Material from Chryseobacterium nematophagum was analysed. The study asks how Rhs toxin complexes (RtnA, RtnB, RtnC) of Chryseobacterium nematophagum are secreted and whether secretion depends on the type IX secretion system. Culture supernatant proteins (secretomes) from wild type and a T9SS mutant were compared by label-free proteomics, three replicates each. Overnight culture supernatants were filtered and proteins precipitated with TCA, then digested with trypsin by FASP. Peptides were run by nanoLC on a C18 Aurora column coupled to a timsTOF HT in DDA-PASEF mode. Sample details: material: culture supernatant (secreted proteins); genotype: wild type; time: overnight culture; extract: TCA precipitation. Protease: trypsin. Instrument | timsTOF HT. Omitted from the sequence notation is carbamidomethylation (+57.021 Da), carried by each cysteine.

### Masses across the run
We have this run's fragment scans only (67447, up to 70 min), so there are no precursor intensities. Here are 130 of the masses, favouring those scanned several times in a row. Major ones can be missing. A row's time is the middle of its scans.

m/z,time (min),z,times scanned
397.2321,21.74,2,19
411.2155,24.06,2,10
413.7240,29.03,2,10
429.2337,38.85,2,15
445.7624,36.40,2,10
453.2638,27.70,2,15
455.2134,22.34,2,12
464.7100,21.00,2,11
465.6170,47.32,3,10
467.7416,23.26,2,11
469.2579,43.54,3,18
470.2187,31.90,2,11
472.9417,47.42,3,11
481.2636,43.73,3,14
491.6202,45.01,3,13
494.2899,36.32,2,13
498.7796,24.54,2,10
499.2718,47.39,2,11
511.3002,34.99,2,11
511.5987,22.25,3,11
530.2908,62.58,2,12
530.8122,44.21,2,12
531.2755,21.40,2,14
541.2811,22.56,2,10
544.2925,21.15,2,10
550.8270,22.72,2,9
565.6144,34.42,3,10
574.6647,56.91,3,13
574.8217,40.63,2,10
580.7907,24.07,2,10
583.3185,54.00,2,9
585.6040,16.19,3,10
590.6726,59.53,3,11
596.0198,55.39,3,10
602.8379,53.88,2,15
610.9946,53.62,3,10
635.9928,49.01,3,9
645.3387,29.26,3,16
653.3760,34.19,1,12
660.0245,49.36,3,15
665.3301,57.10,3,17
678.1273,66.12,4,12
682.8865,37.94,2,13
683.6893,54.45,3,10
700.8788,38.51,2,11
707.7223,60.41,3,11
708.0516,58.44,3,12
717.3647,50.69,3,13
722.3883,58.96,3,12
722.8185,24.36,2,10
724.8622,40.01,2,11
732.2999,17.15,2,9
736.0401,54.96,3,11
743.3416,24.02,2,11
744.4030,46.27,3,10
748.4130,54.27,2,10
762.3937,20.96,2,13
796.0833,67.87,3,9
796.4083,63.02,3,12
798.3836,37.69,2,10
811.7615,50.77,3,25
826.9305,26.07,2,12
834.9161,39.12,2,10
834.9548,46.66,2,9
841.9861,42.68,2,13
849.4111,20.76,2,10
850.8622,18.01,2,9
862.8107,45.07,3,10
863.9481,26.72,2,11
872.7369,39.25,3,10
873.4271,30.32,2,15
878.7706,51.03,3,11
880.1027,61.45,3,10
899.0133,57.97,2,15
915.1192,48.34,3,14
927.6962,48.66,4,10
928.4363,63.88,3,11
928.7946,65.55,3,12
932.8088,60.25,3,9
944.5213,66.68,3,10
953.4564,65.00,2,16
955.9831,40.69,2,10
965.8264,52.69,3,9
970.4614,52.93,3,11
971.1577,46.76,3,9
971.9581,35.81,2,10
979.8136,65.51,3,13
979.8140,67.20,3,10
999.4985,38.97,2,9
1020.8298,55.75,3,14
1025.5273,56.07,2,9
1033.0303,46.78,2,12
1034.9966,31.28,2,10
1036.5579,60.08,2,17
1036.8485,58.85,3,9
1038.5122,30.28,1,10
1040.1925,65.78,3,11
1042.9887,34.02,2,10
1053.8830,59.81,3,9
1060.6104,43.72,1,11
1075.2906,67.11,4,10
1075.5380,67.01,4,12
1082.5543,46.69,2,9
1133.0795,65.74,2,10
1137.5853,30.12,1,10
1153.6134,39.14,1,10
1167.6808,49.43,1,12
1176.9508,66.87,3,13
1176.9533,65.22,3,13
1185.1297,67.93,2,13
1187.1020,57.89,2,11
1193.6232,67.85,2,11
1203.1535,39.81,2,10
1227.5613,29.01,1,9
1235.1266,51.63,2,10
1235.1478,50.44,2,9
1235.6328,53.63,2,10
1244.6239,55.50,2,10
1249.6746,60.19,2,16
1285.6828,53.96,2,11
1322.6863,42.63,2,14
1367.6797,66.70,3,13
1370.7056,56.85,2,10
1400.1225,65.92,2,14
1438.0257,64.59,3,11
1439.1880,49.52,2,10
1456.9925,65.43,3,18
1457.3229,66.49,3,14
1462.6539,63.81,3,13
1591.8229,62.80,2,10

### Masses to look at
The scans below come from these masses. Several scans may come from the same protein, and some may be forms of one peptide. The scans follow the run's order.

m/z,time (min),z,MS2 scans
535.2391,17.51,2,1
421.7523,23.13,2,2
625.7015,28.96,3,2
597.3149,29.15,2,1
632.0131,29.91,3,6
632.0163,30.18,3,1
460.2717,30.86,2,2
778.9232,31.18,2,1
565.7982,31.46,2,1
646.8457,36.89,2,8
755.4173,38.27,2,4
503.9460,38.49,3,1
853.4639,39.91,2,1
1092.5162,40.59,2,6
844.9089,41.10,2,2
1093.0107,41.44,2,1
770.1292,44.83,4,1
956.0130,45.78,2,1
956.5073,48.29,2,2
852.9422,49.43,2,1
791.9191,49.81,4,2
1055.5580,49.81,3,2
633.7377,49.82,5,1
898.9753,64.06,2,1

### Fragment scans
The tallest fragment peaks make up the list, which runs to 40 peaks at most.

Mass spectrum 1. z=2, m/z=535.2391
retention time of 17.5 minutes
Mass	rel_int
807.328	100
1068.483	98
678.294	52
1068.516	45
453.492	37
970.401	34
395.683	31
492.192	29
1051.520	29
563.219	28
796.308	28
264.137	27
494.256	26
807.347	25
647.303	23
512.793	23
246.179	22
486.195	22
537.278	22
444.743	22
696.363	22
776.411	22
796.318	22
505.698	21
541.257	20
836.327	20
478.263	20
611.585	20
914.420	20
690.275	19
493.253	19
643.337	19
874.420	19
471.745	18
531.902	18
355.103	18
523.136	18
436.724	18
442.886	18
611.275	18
What it could be:
#1 VYEDESEAK, 0.90
Source protein: Translation initiation factor IF-2 (infB, A0A3M7LEB2)
Ion assignments:
678.29  y6
807.33  y7
970.40  y8

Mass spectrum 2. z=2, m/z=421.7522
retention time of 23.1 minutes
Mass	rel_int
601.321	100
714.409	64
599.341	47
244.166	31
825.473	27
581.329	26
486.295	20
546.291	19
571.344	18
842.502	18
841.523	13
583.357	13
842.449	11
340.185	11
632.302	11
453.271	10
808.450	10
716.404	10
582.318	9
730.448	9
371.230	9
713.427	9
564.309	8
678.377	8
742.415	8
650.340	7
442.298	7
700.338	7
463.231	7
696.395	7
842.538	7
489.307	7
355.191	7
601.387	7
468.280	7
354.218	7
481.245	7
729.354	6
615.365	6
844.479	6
What it could be:
#1 KIDLEPK, 0.99
Source protein: Translation initiation factor IF-2 (infB, A0A3M7LEB2)
Ion assignments:
244.17  y2
486.30  y4
601.32  y5
714.41  y6
599.34  b5
696.40  b6
468.28  y4-H2O
340.19  b3-NH3
453.27  b4-NH3
581.33  b5-H2O
582.32  b5-NH3
571.34  a5
842.50  precursor

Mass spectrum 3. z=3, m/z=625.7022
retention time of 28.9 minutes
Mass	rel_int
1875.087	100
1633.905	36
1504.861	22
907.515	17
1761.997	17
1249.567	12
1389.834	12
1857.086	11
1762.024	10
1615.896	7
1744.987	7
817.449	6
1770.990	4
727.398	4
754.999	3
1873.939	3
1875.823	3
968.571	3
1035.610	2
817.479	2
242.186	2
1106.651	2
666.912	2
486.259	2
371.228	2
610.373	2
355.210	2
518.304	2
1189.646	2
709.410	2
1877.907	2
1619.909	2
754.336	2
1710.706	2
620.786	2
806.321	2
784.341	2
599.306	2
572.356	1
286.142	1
What it could be:
#1 LKEN(deam)GLLAKPTHGNIIR, 0.99
Source protein: ornithine aminotransferase (rocD, A0A3M7L6D7)
Ion assignments:
572.36  y5
709.41  y6
355.21  y6++
907.52  y8
1035.61  y9
518.30  y9++
1106.65  y10
610.37  y11++
666.91  y12++
1389.83  y13
1504.86  y14
1633.91  y15
817.45  y15++
1762.00  y16
242.19  b2
371.23  b3
486.26  b4
968.57  b9
1615.90  y15-H2O
1744.99  y16-NH3
1875.09  precursor
286.14  int N(deam)GL

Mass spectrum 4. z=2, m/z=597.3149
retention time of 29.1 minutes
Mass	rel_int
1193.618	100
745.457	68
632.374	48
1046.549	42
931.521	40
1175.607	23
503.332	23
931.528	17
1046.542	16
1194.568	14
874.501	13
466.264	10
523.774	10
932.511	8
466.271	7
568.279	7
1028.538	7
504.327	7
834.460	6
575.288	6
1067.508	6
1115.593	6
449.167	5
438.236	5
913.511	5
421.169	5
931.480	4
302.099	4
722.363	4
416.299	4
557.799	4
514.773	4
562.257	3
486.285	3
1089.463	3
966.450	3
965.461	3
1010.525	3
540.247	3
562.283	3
What it could be:
#1 FDGELESLKR, 0.99
Source protein: Translation initiation factor IF-2 (infB, A0A3M7LEB2)
Ion assignments:
416.30  y3
503.33  y4
632.37  y5
745.46  y6
874.50  y7
931.52  y8
466.26  y8++
1046.55  y9
523.77  y9++
449.17  b4
562.26  b5
913.51  y8-H2O
1028.54  y9-H2O
514.77  y9-H2O++
421.17  a4
1193.62  precursor
302.10  int DGE

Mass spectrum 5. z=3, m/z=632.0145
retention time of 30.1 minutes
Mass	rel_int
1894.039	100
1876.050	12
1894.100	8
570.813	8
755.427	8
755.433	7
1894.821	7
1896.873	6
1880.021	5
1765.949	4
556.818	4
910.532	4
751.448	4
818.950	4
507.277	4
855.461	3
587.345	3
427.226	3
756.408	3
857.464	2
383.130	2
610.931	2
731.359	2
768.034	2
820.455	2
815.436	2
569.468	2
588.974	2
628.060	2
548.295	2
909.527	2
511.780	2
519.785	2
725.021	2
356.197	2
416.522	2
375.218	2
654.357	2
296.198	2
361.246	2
What it could be:
#1 KEMPKPVVETPAPIETK, 0.90
Source protein: Translation initiation factor IF-2 (infB, A0A3M7LEB2)
Ion assignments:
587.35  y5
755.43  y7
818.95  y15++
1765.95  y16
356.20  b6++
909.53  b8
519.79  b9++
654.36  b12++
815.44  b15-NH3++
1894.04  precursor

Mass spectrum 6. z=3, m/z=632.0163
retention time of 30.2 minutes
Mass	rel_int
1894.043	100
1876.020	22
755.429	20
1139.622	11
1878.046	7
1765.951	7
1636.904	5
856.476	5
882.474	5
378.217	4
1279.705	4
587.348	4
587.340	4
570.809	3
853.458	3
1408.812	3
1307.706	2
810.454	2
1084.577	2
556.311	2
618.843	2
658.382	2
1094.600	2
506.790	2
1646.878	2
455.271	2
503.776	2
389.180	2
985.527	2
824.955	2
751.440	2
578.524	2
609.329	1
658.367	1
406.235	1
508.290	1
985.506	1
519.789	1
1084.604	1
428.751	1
The same precursor as scan 5 and at about the same time. Shared peaks include that scan's b9++, y5, y7 and y16.
What it could be:
#1 KEMPKPVVETPAPIETK, 0.99
Source protein: Translation initiation factor IF-2 (infB, A0A3M7LEB2)
Ion assignments:
587.34  y5
658.38  y6
755.43  y7
378.22  y7++
856.48  y8
428.75  y8++
985.53  y9
1084.58  y10
1408.81  y13
1636.90  y15
1765.95  y16
389.18  b3
810.45  b7
455.27  b8++
519.79  b9++
1139.62  b10
618.84  b11++
1307.71  b12
1646.88  b15
1279.71  a12
1894.04  precursor
609.33  int PAPIET

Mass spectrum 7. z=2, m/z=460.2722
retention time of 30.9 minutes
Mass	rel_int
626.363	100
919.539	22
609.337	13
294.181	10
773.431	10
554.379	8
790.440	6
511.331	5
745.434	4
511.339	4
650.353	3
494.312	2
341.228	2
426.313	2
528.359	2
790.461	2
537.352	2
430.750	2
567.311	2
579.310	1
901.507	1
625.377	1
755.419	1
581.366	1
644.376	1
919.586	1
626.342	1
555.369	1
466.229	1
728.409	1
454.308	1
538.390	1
What it could be:
#1 RIALGDFK, 0.99
Source protein: Translation initiation factor IF-2 (infB, A0A3M7LEB2)
Ion assignments:
294.18  y2
466.23  y4
579.31  y5
650.35  y6
341.23  b3
454.31  b4
511.34  b5
626.36  b6
773.43  b7
745.43  y7-H2O
494.31  b5-NH3
609.34  b6-NH3
755.42  b7-H2O
919.54  precursor

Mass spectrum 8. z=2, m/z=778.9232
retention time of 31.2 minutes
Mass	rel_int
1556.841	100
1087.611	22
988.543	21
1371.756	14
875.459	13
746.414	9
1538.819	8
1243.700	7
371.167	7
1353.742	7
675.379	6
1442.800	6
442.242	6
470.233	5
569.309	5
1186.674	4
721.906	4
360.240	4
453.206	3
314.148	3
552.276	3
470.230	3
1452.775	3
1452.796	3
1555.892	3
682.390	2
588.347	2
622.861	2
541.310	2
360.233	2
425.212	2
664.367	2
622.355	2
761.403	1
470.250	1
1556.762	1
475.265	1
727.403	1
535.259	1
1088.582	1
What it could be:
#1 NAQGVVIEASLDKGR, 0.99
Source protein: Translation initiation factor IF-2 (infB, A0A3M7LEB2)
Ion assignments:
360.23  y3
475.27  y4
588.35  y5
675.38  y6
746.41  y7
875.46  y8
988.54  y9
1087.61  y10
1186.67  y11
1243.70  y12
622.36  y12++
1371.76  y13
1442.80  y14
721.91  y14++
314.15  b3
371.17  b4
470.23  b5
569.31  b6
682.39  b7
1353.74  y13-H2O
453.21  b5-NH3
552.28  b6-NH3
442.24  a5
541.31  a6
1556.84  precursor
622.86  y12++ isotope

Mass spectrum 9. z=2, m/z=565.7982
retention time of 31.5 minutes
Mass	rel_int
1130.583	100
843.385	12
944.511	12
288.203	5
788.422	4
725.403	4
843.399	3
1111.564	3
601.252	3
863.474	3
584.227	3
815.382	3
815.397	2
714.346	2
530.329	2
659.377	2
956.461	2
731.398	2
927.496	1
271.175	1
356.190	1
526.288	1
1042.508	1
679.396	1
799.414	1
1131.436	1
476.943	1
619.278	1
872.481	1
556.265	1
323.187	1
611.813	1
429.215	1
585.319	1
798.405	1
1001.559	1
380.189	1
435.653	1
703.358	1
What it could be:
#1 ADREEIEIR, 0.99
Source protein: Translation initiation factor IF-2 (infB, A0A3M7LEB2)
Ion assignments:
288.20  y2
530.33  y4
659.38  y5
788.42  y6
944.51  y7
601.25  b5
714.35  b6
843.39  b7
956.46  b8
271.18  y2-NH3
927.50  y7-NH3
1042.51  y8-NH3
584.23  b5-NH3
1130.58  precursor

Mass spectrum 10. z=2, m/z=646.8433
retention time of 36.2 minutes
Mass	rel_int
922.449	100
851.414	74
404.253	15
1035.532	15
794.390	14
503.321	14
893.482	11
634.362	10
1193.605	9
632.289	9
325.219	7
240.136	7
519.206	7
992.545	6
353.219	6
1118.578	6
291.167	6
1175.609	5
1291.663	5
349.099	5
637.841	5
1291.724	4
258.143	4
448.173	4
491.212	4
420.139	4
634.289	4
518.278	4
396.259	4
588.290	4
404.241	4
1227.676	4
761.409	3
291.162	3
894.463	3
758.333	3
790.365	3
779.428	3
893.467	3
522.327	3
What it could be:
#1 VGTIAGCMVLSGK, 0.99
Source protein: Translation initiation factor IF-2 (infB, A0A3M7LEB2)
Ion assignments:
291.17  y3
404.25  y4
503.32  y5
634.36  y6
794.39  y7
851.41  y8
922.45  y9
1035.53  y10
518.28  y10++
1193.61  y12
258.14  b3
790.37  b8
1118.58  y11-H2O
1175.61  y12-H2O
240.14  b3-H2O
353.22  b4-H2O
637.84  precursor-H2O++
349.10  int GCM
420.14  int AGCM
448.17  int GCMV

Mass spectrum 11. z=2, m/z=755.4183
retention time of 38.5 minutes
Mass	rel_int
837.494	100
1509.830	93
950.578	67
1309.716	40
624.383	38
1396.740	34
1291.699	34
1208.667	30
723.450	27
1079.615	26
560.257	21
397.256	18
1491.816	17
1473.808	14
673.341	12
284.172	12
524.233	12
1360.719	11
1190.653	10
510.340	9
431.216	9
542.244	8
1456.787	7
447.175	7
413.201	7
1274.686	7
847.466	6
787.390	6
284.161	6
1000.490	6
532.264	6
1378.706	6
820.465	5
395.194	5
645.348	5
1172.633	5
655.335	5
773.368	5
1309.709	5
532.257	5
What it could be:
#1 LSTEEINVNILHK, 0.99
Source protein: Translation initiation factor IF-2 (infB, A0A3M7LEB2)
Ion assignments:
284.17  y2
397.26  y3
510.34  y4
624.38  y5
723.45  y6
837.49  y7
950.58  y8
1079.62  y9
1208.67  y10
1309.71  y11
1396.74  y12
431.22  b4
560.26  b5
673.34  b6
787.39  b7
1000.49  b9
820.47  y7-NH3
1190.65  y10-H2O
1291.70  y11-H2O
284.16  b3-H2O
413.20  b4-H2O
542.24  b5-H2O
655.34  b6-H2O
532.26  a5
645.35  a6
1509.83  precursor
447.18  int STEE

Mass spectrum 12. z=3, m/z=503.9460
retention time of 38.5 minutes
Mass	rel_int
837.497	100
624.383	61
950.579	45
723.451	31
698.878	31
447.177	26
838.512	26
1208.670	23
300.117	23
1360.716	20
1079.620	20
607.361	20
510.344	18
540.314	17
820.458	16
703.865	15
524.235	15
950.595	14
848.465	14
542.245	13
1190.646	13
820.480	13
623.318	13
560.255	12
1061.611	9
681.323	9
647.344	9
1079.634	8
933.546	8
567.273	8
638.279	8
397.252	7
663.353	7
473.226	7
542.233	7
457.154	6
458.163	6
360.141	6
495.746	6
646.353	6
Same neutral mass as scan 11, at another charge and at about the same time. The peaks in common include that scan's y3, y4, y5, y6, y7, y8, y9 and y10.
What it could be:
#1 LSTEEINVNILHK, 0.99
Source protein: Translation initiation factor IF-2 (infB, A0A3M7LEB2)
Ion assignments:
397.25  y3
510.34  y4
624.38  y5
723.45  y6
837.50  y7
950.58  y8
1079.62  y9
540.31  y9++
1208.67  y10
698.88  y12++
560.26  b5
607.36  y5-NH3
820.46  y7-NH3
933.55  y8-NH3
1061.61  y9-H2O
1190.65  y10-H2O
646.35  y11-H2O++
542.25  b5-H2O
360.14  int TEE
473.23  int TEEI

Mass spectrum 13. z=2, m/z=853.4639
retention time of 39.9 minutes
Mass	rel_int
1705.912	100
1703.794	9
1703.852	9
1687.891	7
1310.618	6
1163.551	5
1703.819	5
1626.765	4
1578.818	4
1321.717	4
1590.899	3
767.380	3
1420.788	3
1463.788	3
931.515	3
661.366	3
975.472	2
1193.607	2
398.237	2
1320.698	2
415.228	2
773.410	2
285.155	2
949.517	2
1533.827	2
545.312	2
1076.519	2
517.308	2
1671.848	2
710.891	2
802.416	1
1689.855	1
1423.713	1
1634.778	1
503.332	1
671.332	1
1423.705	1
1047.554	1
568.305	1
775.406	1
What it could be:
#1 DGIVKFDGELESLKR, 0.90
Source protein: Translation initiation factor IF-2 (infB, A0A3M7LEB2)
Ion assignments:
503.33  y4
931.52  y8
1193.61  y10
1321.72  y11
661.37  y11++
1420.79  y12
710.89  y12++
1590.90  y14
775.41  b7
1705.91  precursor

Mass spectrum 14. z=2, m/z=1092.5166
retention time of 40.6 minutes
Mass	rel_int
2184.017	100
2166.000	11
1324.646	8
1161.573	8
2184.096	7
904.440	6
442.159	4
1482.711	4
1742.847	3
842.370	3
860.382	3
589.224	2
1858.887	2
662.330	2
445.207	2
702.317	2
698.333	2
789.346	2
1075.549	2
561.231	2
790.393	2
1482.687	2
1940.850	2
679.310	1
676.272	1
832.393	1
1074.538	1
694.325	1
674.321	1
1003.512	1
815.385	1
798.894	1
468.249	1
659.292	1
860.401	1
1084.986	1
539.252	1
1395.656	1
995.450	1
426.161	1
What it could be:
#1 YYDFLSAYSAVNQGHSHPK, 0.99
Source protein: ornithine aminotransferase (rocD, A0A3M7L6D7)
Ion assignments:
468.25  y4
662.33  y6
790.39  y7
904.44  y8
1003.51  y9
1074.54  y10
1161.57  y11
1324.65  y12
1395.66  y13
698.33  y13++
1482.71  y14
1742.85  y16
442.16  b3
589.22  b4
702.32  b5
789.35  b6
860.38  b7
1940.85  b17
842.37  b7-H2O
561.23  a4
674.32  a5
2184.02  precursor
539.25  int YDFL
1075.55  y10 isotope

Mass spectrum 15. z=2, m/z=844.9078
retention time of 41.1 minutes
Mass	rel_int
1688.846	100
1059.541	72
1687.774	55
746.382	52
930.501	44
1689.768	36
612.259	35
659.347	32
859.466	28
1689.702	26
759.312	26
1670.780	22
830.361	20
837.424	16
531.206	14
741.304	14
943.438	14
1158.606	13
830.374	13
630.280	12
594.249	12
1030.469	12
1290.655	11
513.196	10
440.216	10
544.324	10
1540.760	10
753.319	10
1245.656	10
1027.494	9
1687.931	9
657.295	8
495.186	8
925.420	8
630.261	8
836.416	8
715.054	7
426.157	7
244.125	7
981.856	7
What it could be:
#1 GDVDGSVEALSDQLQR, 0.99
Source protein: Translation initiation factor IF-2 (infB, A0A3M7LEB2)
Ion assignments:
544.32  y4
659.35  y5
746.38  y6
859.47  y7
930.50  y8
1059.54  y9
1158.61  y10
1245.66  y11
531.21  b6
630.28  b7
759.31  b8
830.36  b9
943.44  b10
1030.47  b11
426.16  b5-H2O
513.20  b6-H2O
612.26  b7-H2O
741.30  b8-H2O
925.42  b10-H2O
244.13  a3

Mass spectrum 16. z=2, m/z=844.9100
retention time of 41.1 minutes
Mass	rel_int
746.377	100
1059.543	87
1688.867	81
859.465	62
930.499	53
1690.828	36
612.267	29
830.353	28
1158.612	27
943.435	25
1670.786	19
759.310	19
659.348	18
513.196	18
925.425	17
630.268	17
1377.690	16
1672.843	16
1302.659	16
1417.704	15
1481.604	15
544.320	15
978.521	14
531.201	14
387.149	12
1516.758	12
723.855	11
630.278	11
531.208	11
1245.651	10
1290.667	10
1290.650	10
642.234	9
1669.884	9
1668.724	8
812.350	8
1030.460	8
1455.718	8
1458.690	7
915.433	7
Same precursor as scan 15 and at about the same time. Recurring here: scan 15's y4, y5, y6, y7, y8, y9, y10 and y11.
What it could be:
#1 GDVDGSVEALSDQLQR, 0.99
Source protein: Translation initiation factor IF-2 (infB, A0A3M7LEB2)
Ion assignments:
544.32  y4
659.35  y5
746.38  y6
859.47  y7
930.50  y8
1059.54  y9
1158.61  y10
1245.65  y11
1302.66  y12
1417.70  y13
1516.76  y14
387.15  b4
531.21  b6
630.27  b7
759.31  b8
830.35  b9
943.44  b10
1030.46  b11
513.20  b6-H2O
612.27  b7-H2O
812.35  b9-H2O
925.43  b10-H2O

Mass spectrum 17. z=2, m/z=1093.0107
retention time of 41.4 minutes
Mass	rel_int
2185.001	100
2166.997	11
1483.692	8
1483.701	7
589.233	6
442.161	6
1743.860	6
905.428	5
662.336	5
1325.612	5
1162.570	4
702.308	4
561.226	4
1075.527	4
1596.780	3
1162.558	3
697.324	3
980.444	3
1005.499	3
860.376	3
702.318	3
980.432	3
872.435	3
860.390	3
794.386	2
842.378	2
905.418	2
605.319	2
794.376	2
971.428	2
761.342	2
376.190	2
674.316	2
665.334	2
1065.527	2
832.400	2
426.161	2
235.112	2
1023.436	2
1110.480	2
Relative to scan 14, this peptide measures about 0.99 Da heavier. The peaks in common include scan 14's b3, b4, b5, b7 and y6. Shifted by that mass: that scan's y8 to 905.42, y10 to 1075.53, y11 to 1162.56, y12 to 1325.61, y14 to 1483.69.
What it could be:
#1 YYDFLSAYSAVNQ(deam)GHSHPK, 0.70
#2 YYDFLSAYSAVN(deam)QGHSHPK, 0.25
The site of the modification is ambiguous.
Source protein: ornithine aminotransferase (rocD, A0A3M7L6D7)
Ion assignments under the best match:
605.32  y5
662.34  y6
905.42  y8
1075.53  y10
1162.56  y11
1325.61  y12
1483.69  y14
1596.78  y15
1743.86  y16
872.44  y16++
442.16  b3
589.23  b4
702.32  b5
860.38  b7
1023.44  b8
1110.48  b9
971.43  b17++
842.38  b7-H2O
674.32  a5
2185.00  precursor
376.19  int DFL

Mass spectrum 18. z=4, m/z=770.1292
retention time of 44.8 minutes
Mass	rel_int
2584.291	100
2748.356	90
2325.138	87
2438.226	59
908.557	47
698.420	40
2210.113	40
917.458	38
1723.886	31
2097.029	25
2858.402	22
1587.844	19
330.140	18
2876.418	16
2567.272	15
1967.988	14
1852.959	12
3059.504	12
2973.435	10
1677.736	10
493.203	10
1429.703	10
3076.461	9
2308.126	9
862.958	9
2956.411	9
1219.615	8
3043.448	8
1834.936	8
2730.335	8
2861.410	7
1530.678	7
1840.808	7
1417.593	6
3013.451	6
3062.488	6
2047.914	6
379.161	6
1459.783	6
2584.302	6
What it could be:
#1 NSQYFIDLEDQHGAHNYHPLPVVLDR, 0.99
Source protein: ornithine aminotransferase (rocD, A0A3M7L6D7)
Ion assignments:
698.42  y6
908.56  y8
1459.78  y12
1587.84  y14
862.96  y15++
1852.96  y16
1967.99  y17
2097.03  y18
2210.11  y19
2325.14  y20
2438.23  y21
1219.62  y21++
2748.36  y23
2876.42  y24
330.14  b3
493.20  b4
1834.94  y16-H2O
2308.13  y20-NH3
2567.27  y22-H2O
2730.34  y23-H2O
2858.40  y24-H2O
1429.70  y24-H2O++
379.16  int SQY

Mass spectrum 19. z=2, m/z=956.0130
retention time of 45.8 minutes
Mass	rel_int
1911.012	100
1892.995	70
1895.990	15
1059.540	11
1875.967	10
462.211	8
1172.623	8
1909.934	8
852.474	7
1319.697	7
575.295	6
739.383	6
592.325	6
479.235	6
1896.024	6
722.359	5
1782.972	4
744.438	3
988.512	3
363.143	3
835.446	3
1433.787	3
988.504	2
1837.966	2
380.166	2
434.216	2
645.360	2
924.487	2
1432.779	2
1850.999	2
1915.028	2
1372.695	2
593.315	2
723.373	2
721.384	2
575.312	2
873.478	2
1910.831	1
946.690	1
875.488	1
What it could be:
#1 QHNVLFIADEVQTGIAR, 0.99
Source protein: ornithine aminotransferase (rocD, A0A3M7L6D7)
Ion assignments:
645.36  y6
744.44  y7
873.48  y8
988.50  y9
1059.54  y10
1172.62  y11
1319.70  y12
1432.78  y13
1782.97  y16
380.17  b3
479.24  b4
592.33  b5
739.38  b6
852.47  b7
363.14  b3-NH3
462.21  b4-NH3
575.30  b5-NH3
721.38  b6-H2O
722.36  b6-NH3
835.45  b7-NH3
1911.01  precursor
1433.79  y13 isotope

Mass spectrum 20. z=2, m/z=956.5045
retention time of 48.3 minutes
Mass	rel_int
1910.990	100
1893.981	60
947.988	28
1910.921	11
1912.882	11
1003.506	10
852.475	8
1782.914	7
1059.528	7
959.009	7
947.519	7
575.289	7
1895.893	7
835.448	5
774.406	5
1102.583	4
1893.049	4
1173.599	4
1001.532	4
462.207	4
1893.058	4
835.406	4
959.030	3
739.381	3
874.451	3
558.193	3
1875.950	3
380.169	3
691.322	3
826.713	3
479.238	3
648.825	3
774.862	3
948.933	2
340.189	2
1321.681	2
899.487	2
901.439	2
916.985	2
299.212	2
Compared with scan 19, this peptide measures about 0.98 Da heavier. The peaks in common include that scan's b3, b4, b6 and b7. Moved by the same mass: that scan's y8 to 874.45, y11 to 1173.60.
What it could be:
#1 QHNVLFIADEVQ(deam)TGIAR, 0.65
#2 QHNVLFIADEVQTGIAR at M+1, 0.05
A deamidated peptide is hard to tell from a heavier isotope of the unmodified one.
Source protein: ornithine aminotransferase (rocD, A0A3M7L6D7), if the peptide is right
Ion assignments under the best match:
874.45  y8
1173.60  y11
380.17  b3
479.24  b4
739.38  b6
852.48  b7
462.21  b4-NH3
575.29  b5-NH3
835.45  b7-NH3
947.99  precursor-NH3++

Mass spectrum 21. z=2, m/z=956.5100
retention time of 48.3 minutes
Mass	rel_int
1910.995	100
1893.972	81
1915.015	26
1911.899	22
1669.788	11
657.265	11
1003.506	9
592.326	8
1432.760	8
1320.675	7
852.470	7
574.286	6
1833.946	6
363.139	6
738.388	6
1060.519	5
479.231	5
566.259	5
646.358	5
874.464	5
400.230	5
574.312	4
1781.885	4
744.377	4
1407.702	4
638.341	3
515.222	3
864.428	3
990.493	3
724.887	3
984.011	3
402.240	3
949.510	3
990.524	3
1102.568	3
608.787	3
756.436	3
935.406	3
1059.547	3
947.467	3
Compared with scan 19, this peptide measures about 0.99 Da heavier. Recurring here: scan 19's b4, b5 and b7. Shifted by that mass: that scan's y6 to 646.36, y8 to 874.46, y10 to 1060.52, y12 to 1320.68.
What it could be:
#1 QHNVLFIADEVQ(deam)TGIAR, 0.70
Source protein: ornithine aminotransferase (rocD, A0A3M7L6D7), if the peptide is right
Ion assignments:
646.36  y6
874.46  y8
1060.52  y10
1320.68  y12
479.23  b4
592.33  b5
852.47  b7
363.14  b3-NH3
574.31  b5-H2O

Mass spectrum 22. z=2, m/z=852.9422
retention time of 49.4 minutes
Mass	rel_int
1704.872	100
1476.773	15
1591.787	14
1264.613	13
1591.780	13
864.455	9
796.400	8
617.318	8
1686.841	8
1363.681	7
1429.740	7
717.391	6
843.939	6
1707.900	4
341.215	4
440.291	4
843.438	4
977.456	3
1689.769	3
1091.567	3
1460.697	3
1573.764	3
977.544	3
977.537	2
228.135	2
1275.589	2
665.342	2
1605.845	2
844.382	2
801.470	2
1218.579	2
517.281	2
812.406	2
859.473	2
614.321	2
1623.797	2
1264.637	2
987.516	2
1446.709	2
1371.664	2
What it could be: unidentified

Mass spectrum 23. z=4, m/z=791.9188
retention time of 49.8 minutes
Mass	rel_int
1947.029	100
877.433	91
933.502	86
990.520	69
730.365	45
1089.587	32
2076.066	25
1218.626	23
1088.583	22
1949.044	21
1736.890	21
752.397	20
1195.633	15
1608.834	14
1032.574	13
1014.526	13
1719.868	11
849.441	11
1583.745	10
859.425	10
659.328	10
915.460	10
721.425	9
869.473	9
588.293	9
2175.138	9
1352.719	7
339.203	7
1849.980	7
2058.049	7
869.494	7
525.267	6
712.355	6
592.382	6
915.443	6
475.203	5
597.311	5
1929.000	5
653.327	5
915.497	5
What it could be:
#1 EAHHIAAFLVEPIQGEAGVYVPDEGFLKK, 0.99
Source protein: ornithine aminotransferase (rocD, A0A3M7L6D7)
Ion assignments:
592.38  y5
721.43  y6
933.50  y8
1032.57  y9
1195.63  y10
1608.83  y15
1736.89  y16
1849.98  y17
1947.03  y18
2076.07  y19
2175.14  y20
475.20  b4
588.29  b5
659.33  b6
730.37  b7
877.43  b8
990.52  b9
1089.59  b10
1218.63  b11
915.50  y8-H2O
1719.87  y16-NH3
1929.00  y18-H2O
2058.05  y19-H2O
712.36  b7-H2O
859.43  b8-H2O
849.44  a8
339.20  int PIQ
525.27  int PIQGE

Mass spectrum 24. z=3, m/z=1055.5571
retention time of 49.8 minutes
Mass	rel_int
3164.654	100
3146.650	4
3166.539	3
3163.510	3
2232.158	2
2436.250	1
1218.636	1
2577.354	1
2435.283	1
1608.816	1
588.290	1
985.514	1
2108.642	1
The same neutral mass as scan 23, at another charge and at about the same time. Shared peaks include scan 23's b5, b11 and y15.
What it could be:
#1 EAHHIAAFLVEPIQGEAGVYVPDEGFLKK, 0.60
Source protein: ornithine aminotransferase (rocD, A0A3M7L6D7), if the peptide is right
Ion assignments:
1608.82  y15
2435.28  y22
2577.35  y24
588.29  b5
1218.64  b11
985.51  b19++
2232.16  b21
3164.65  precursor

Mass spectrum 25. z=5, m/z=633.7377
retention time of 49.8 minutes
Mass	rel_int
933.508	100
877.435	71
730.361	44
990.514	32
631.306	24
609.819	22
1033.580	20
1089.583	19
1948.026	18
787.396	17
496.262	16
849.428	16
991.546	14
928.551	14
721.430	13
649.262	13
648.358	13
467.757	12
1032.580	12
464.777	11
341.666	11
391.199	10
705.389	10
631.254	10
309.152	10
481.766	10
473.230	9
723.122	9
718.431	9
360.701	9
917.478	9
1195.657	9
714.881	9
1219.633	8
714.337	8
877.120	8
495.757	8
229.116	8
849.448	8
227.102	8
The same neutral mass as scan 23, in a different charge state and at about the same time. Recurring here: scan 23's b7, b8, b9, b10, y6, y8, y9 and y10.
What it could be:
#1 EAHHIAAFLVEPIQGEAGVYVPDEGFLKK, 0.90
Source protein: ornithine aminotransferase (rocD, A0A3M7L6D7)
Ion assignments:
721.43  y6
933.51  y8
1032.58  y9
1195.66  y10
730.36  b7
877.44  b8
990.51  b9
495.76  b9++
1089.58  b10
609.82  b11++
714.88  b13++
227.10  int EP
391.20  int AGVY

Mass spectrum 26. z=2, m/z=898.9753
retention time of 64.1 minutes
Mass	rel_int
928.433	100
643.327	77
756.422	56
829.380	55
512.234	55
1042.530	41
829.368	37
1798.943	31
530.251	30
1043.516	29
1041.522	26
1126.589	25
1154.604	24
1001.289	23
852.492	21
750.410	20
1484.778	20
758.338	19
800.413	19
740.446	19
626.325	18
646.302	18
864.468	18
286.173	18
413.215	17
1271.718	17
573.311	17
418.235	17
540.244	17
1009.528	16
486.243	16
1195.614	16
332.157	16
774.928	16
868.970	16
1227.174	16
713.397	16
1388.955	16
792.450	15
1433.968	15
What it could be:
#1 LEADTLLLVADEFGYK, 0.90
Source protein: Translation initiation factor IF-2 (infB, A0A3M7LEB2)
Ion assignments:
758.34  y6
829.37  y7
928.43  y8
1041.52  y9
1154.60  y10
530.25  b5
643.33  b6
756.42  b7
512.23  b5-H2O
286.17  a3

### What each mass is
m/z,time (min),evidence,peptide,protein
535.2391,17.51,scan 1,VYEDESEAK,infB
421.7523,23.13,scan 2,KIDLEPK,infB
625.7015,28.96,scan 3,LKEN(deam)GLLAKPTHGNIIR,rocD
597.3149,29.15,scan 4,FDGELESLKR,infB
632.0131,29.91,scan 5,KEMPKPVVETPAPIETK,infB
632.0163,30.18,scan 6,KEMPKPVVETPAPIETK,infB
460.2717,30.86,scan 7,RIALGDFK,infB
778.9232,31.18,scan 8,NAQGVVIEASLDKGR,infB
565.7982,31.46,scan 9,ADREEIEIR,infB
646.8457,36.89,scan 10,VGTIAGCMVLSGK,infB
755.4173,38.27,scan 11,LSTEEINVNILHK,infB
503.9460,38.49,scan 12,LSTEEINVNILHK,infB
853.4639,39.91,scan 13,DGIVKFDGELESLKR,infB
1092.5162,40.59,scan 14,YYDFLSAYSAVNQGHSHPK,rocD
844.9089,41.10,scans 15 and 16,GDVDGSVEALSDQLQR,infB
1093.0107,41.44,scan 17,YYDFLSAYSAVNQ(deam)GHSHPK (site uncertain),rocD
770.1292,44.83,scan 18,NSQYFIDLEDQHGAHNYHPLPVVLDR,rocD
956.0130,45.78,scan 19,QHNVLFIADEVQTGIAR,rocD
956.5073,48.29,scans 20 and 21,QHNVLFIADEVQ(deam)TGIAR (uncertain),"rocD, if the peptide is right"
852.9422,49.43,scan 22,not assigned,-
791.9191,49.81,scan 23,EAHHIAAFLVEPIQGEAGVYVPDEGFLKK,rocD
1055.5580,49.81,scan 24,EAHHIAAFLVEPIQGEAGVYVPDEGFLKK (uncertain),"rocD, if the peptide is right"
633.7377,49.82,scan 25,EAHHIAAFLVEPIQGEAGVYVPDEGFLKK,rocD
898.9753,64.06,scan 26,LEADTLLLVADEFGYK,infB

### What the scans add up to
- Scans 1, 2, 4, 5, 6, 7, 8, 9, 10, 11, 12, 13, 15, 16 and 26: 12 peptides of Translation initiation factor IF-2 (infB, A0A3M7LEB2). These scans cover residues 100-106, 186-202, 446-461, 662-676, 741-749, 778-785, 793-821, 856-864, 907-919 and 931-945 of its 988 residues.
- Scans 3, 14, 17, 18, 19, 23 and 25: 5 peptides of ornithine aminotransferase (rocD, A0A3M7L6D7). These scans cover residues 9-34, 48-66, 192-220, 227-243 and 372-388 of its 415 residues. Scans 20, 21 and 24 may belong here too.